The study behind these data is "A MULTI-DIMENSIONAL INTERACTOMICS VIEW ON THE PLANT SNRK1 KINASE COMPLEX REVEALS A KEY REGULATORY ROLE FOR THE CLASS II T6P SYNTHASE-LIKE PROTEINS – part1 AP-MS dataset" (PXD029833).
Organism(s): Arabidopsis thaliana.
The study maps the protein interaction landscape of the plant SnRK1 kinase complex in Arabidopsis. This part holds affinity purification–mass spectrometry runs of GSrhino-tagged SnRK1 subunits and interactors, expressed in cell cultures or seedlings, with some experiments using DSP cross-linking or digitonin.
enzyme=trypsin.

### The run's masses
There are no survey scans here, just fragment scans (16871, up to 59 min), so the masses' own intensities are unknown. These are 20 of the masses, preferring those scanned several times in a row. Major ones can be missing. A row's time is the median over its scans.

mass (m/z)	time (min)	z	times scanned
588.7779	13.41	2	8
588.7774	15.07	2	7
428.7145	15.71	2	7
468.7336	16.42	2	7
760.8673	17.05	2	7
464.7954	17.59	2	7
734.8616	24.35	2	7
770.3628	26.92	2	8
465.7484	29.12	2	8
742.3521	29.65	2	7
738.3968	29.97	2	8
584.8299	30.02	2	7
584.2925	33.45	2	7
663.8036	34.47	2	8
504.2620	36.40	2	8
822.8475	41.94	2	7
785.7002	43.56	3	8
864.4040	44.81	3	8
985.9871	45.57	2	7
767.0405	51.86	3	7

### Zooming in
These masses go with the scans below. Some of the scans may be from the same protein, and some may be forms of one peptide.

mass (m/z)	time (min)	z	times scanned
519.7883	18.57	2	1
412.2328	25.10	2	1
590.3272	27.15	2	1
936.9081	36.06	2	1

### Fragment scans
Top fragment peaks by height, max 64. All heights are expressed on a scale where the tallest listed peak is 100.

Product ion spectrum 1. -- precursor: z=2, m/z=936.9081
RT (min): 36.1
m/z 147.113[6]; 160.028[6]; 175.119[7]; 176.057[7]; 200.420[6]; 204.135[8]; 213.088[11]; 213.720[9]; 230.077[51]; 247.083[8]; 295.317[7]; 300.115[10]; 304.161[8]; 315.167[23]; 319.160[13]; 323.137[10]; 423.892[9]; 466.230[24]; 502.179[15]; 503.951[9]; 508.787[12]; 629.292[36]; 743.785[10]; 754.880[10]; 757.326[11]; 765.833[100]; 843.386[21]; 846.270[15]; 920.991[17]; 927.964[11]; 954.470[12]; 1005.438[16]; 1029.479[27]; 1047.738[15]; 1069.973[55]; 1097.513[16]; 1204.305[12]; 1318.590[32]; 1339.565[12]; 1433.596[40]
Peptide call: GGDLPDSSDSVDVYFDGK [99%]
Source protein: Thiamine biosynthetic bifunctional enzyme TH1, chloroplastic (TH1, Q5M731)
Assigned peaks: 147.113 is y1+; 204.135 is y2+; 319.160 is y3+; 466.230 is y4+; 629.292 is y5+; 843.386 is y7+; 1029.479 is y9+; 1318.590 is y12+; 1433.596 is y13+; 765.833 is y14++; 230.077 is b3+; 757.326 is y14-NH3++; 213.088 is int PD; 502.179 is int PDSSD

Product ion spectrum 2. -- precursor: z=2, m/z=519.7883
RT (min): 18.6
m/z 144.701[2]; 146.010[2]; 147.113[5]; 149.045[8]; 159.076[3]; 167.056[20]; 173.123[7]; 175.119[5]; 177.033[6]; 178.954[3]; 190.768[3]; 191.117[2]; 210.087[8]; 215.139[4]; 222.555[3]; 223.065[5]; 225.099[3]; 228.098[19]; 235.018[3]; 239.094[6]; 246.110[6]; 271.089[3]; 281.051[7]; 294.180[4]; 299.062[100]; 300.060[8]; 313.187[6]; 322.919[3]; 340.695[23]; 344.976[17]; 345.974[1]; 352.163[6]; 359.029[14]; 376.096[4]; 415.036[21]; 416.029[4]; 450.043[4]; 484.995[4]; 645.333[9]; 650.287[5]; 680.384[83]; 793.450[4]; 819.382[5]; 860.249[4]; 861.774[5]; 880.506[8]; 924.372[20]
Peptide call: ASSLPSHALR [85%]
Source protein: Endoglucanase 9 (CEL3, Q9C9H5)
Assigned peaks: 175.119 is y1+; 680.384 is y6+; 340.695 is y6++; 880.506 is y8+; 159.076 is b2+; 246.110 is b3+; 228.098 is b3-H2O+

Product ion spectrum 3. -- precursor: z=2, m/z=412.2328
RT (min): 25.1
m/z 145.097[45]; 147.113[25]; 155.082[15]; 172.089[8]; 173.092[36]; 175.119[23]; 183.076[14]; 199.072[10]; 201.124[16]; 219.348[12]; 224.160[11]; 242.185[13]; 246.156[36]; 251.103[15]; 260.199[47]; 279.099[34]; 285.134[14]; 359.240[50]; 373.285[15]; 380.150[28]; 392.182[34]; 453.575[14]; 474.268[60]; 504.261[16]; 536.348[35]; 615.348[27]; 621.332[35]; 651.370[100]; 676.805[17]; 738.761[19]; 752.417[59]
Peptide call: ATDYLLK [95%]
Source protein: Endoglucanase 9 (CEL3, Q9C9H5) (or a close relative)
Assigned peaks: 147.113 is y1+; 260.199 is y2+; 373.285 is y3+; 536.348 is y4+; 651.370 is y5+; 752.417 is y6+; 173.092 is b2+; 242.185 is y2-H2O+; 155.082 is b2-H2O+; 145.097 is a2+; 251.103 is int DY-CO; 279.099 is int DY; 392.182 is int DYL

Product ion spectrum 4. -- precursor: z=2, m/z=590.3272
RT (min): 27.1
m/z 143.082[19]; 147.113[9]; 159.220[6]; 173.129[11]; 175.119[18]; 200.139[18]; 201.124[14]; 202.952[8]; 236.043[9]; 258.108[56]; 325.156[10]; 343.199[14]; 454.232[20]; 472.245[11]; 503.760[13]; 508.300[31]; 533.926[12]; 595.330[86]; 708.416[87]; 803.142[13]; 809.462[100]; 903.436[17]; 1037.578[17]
Peptide call: AADLTISPVHR [99%]
Source protein: DNA ligase 1 (LIG1, Q42572)
Assigned peaks: 175.119 is y1+; 508.300 is y4+; 595.330 is y5+; 708.416 is y6+; 809.462 is y7+; 1037.578 is y9+; 143.082 is b2+; 258.108 is b3+; 472.245 is b5+; 454.232 is b5-H2O+; 173.129 is int IS-CO; 201.124 is int IS

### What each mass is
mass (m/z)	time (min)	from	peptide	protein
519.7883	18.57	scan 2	ASSLPSHALR	CEL3
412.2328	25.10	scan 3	ATDYLLK	CEL3 (or a close relative)
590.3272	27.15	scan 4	AADLTISPVHR	LIG1
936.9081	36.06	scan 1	GGDLPDSSDSVDVYFDGK	TH1

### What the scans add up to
- Scans 2 and 3: 2 peptides of Endoglucanase 9 (CEL3, Q9C9H5). These scans cover residues 117-123 and 405-414 of its 484 residues. 1 of the peptides could also come from a close relative.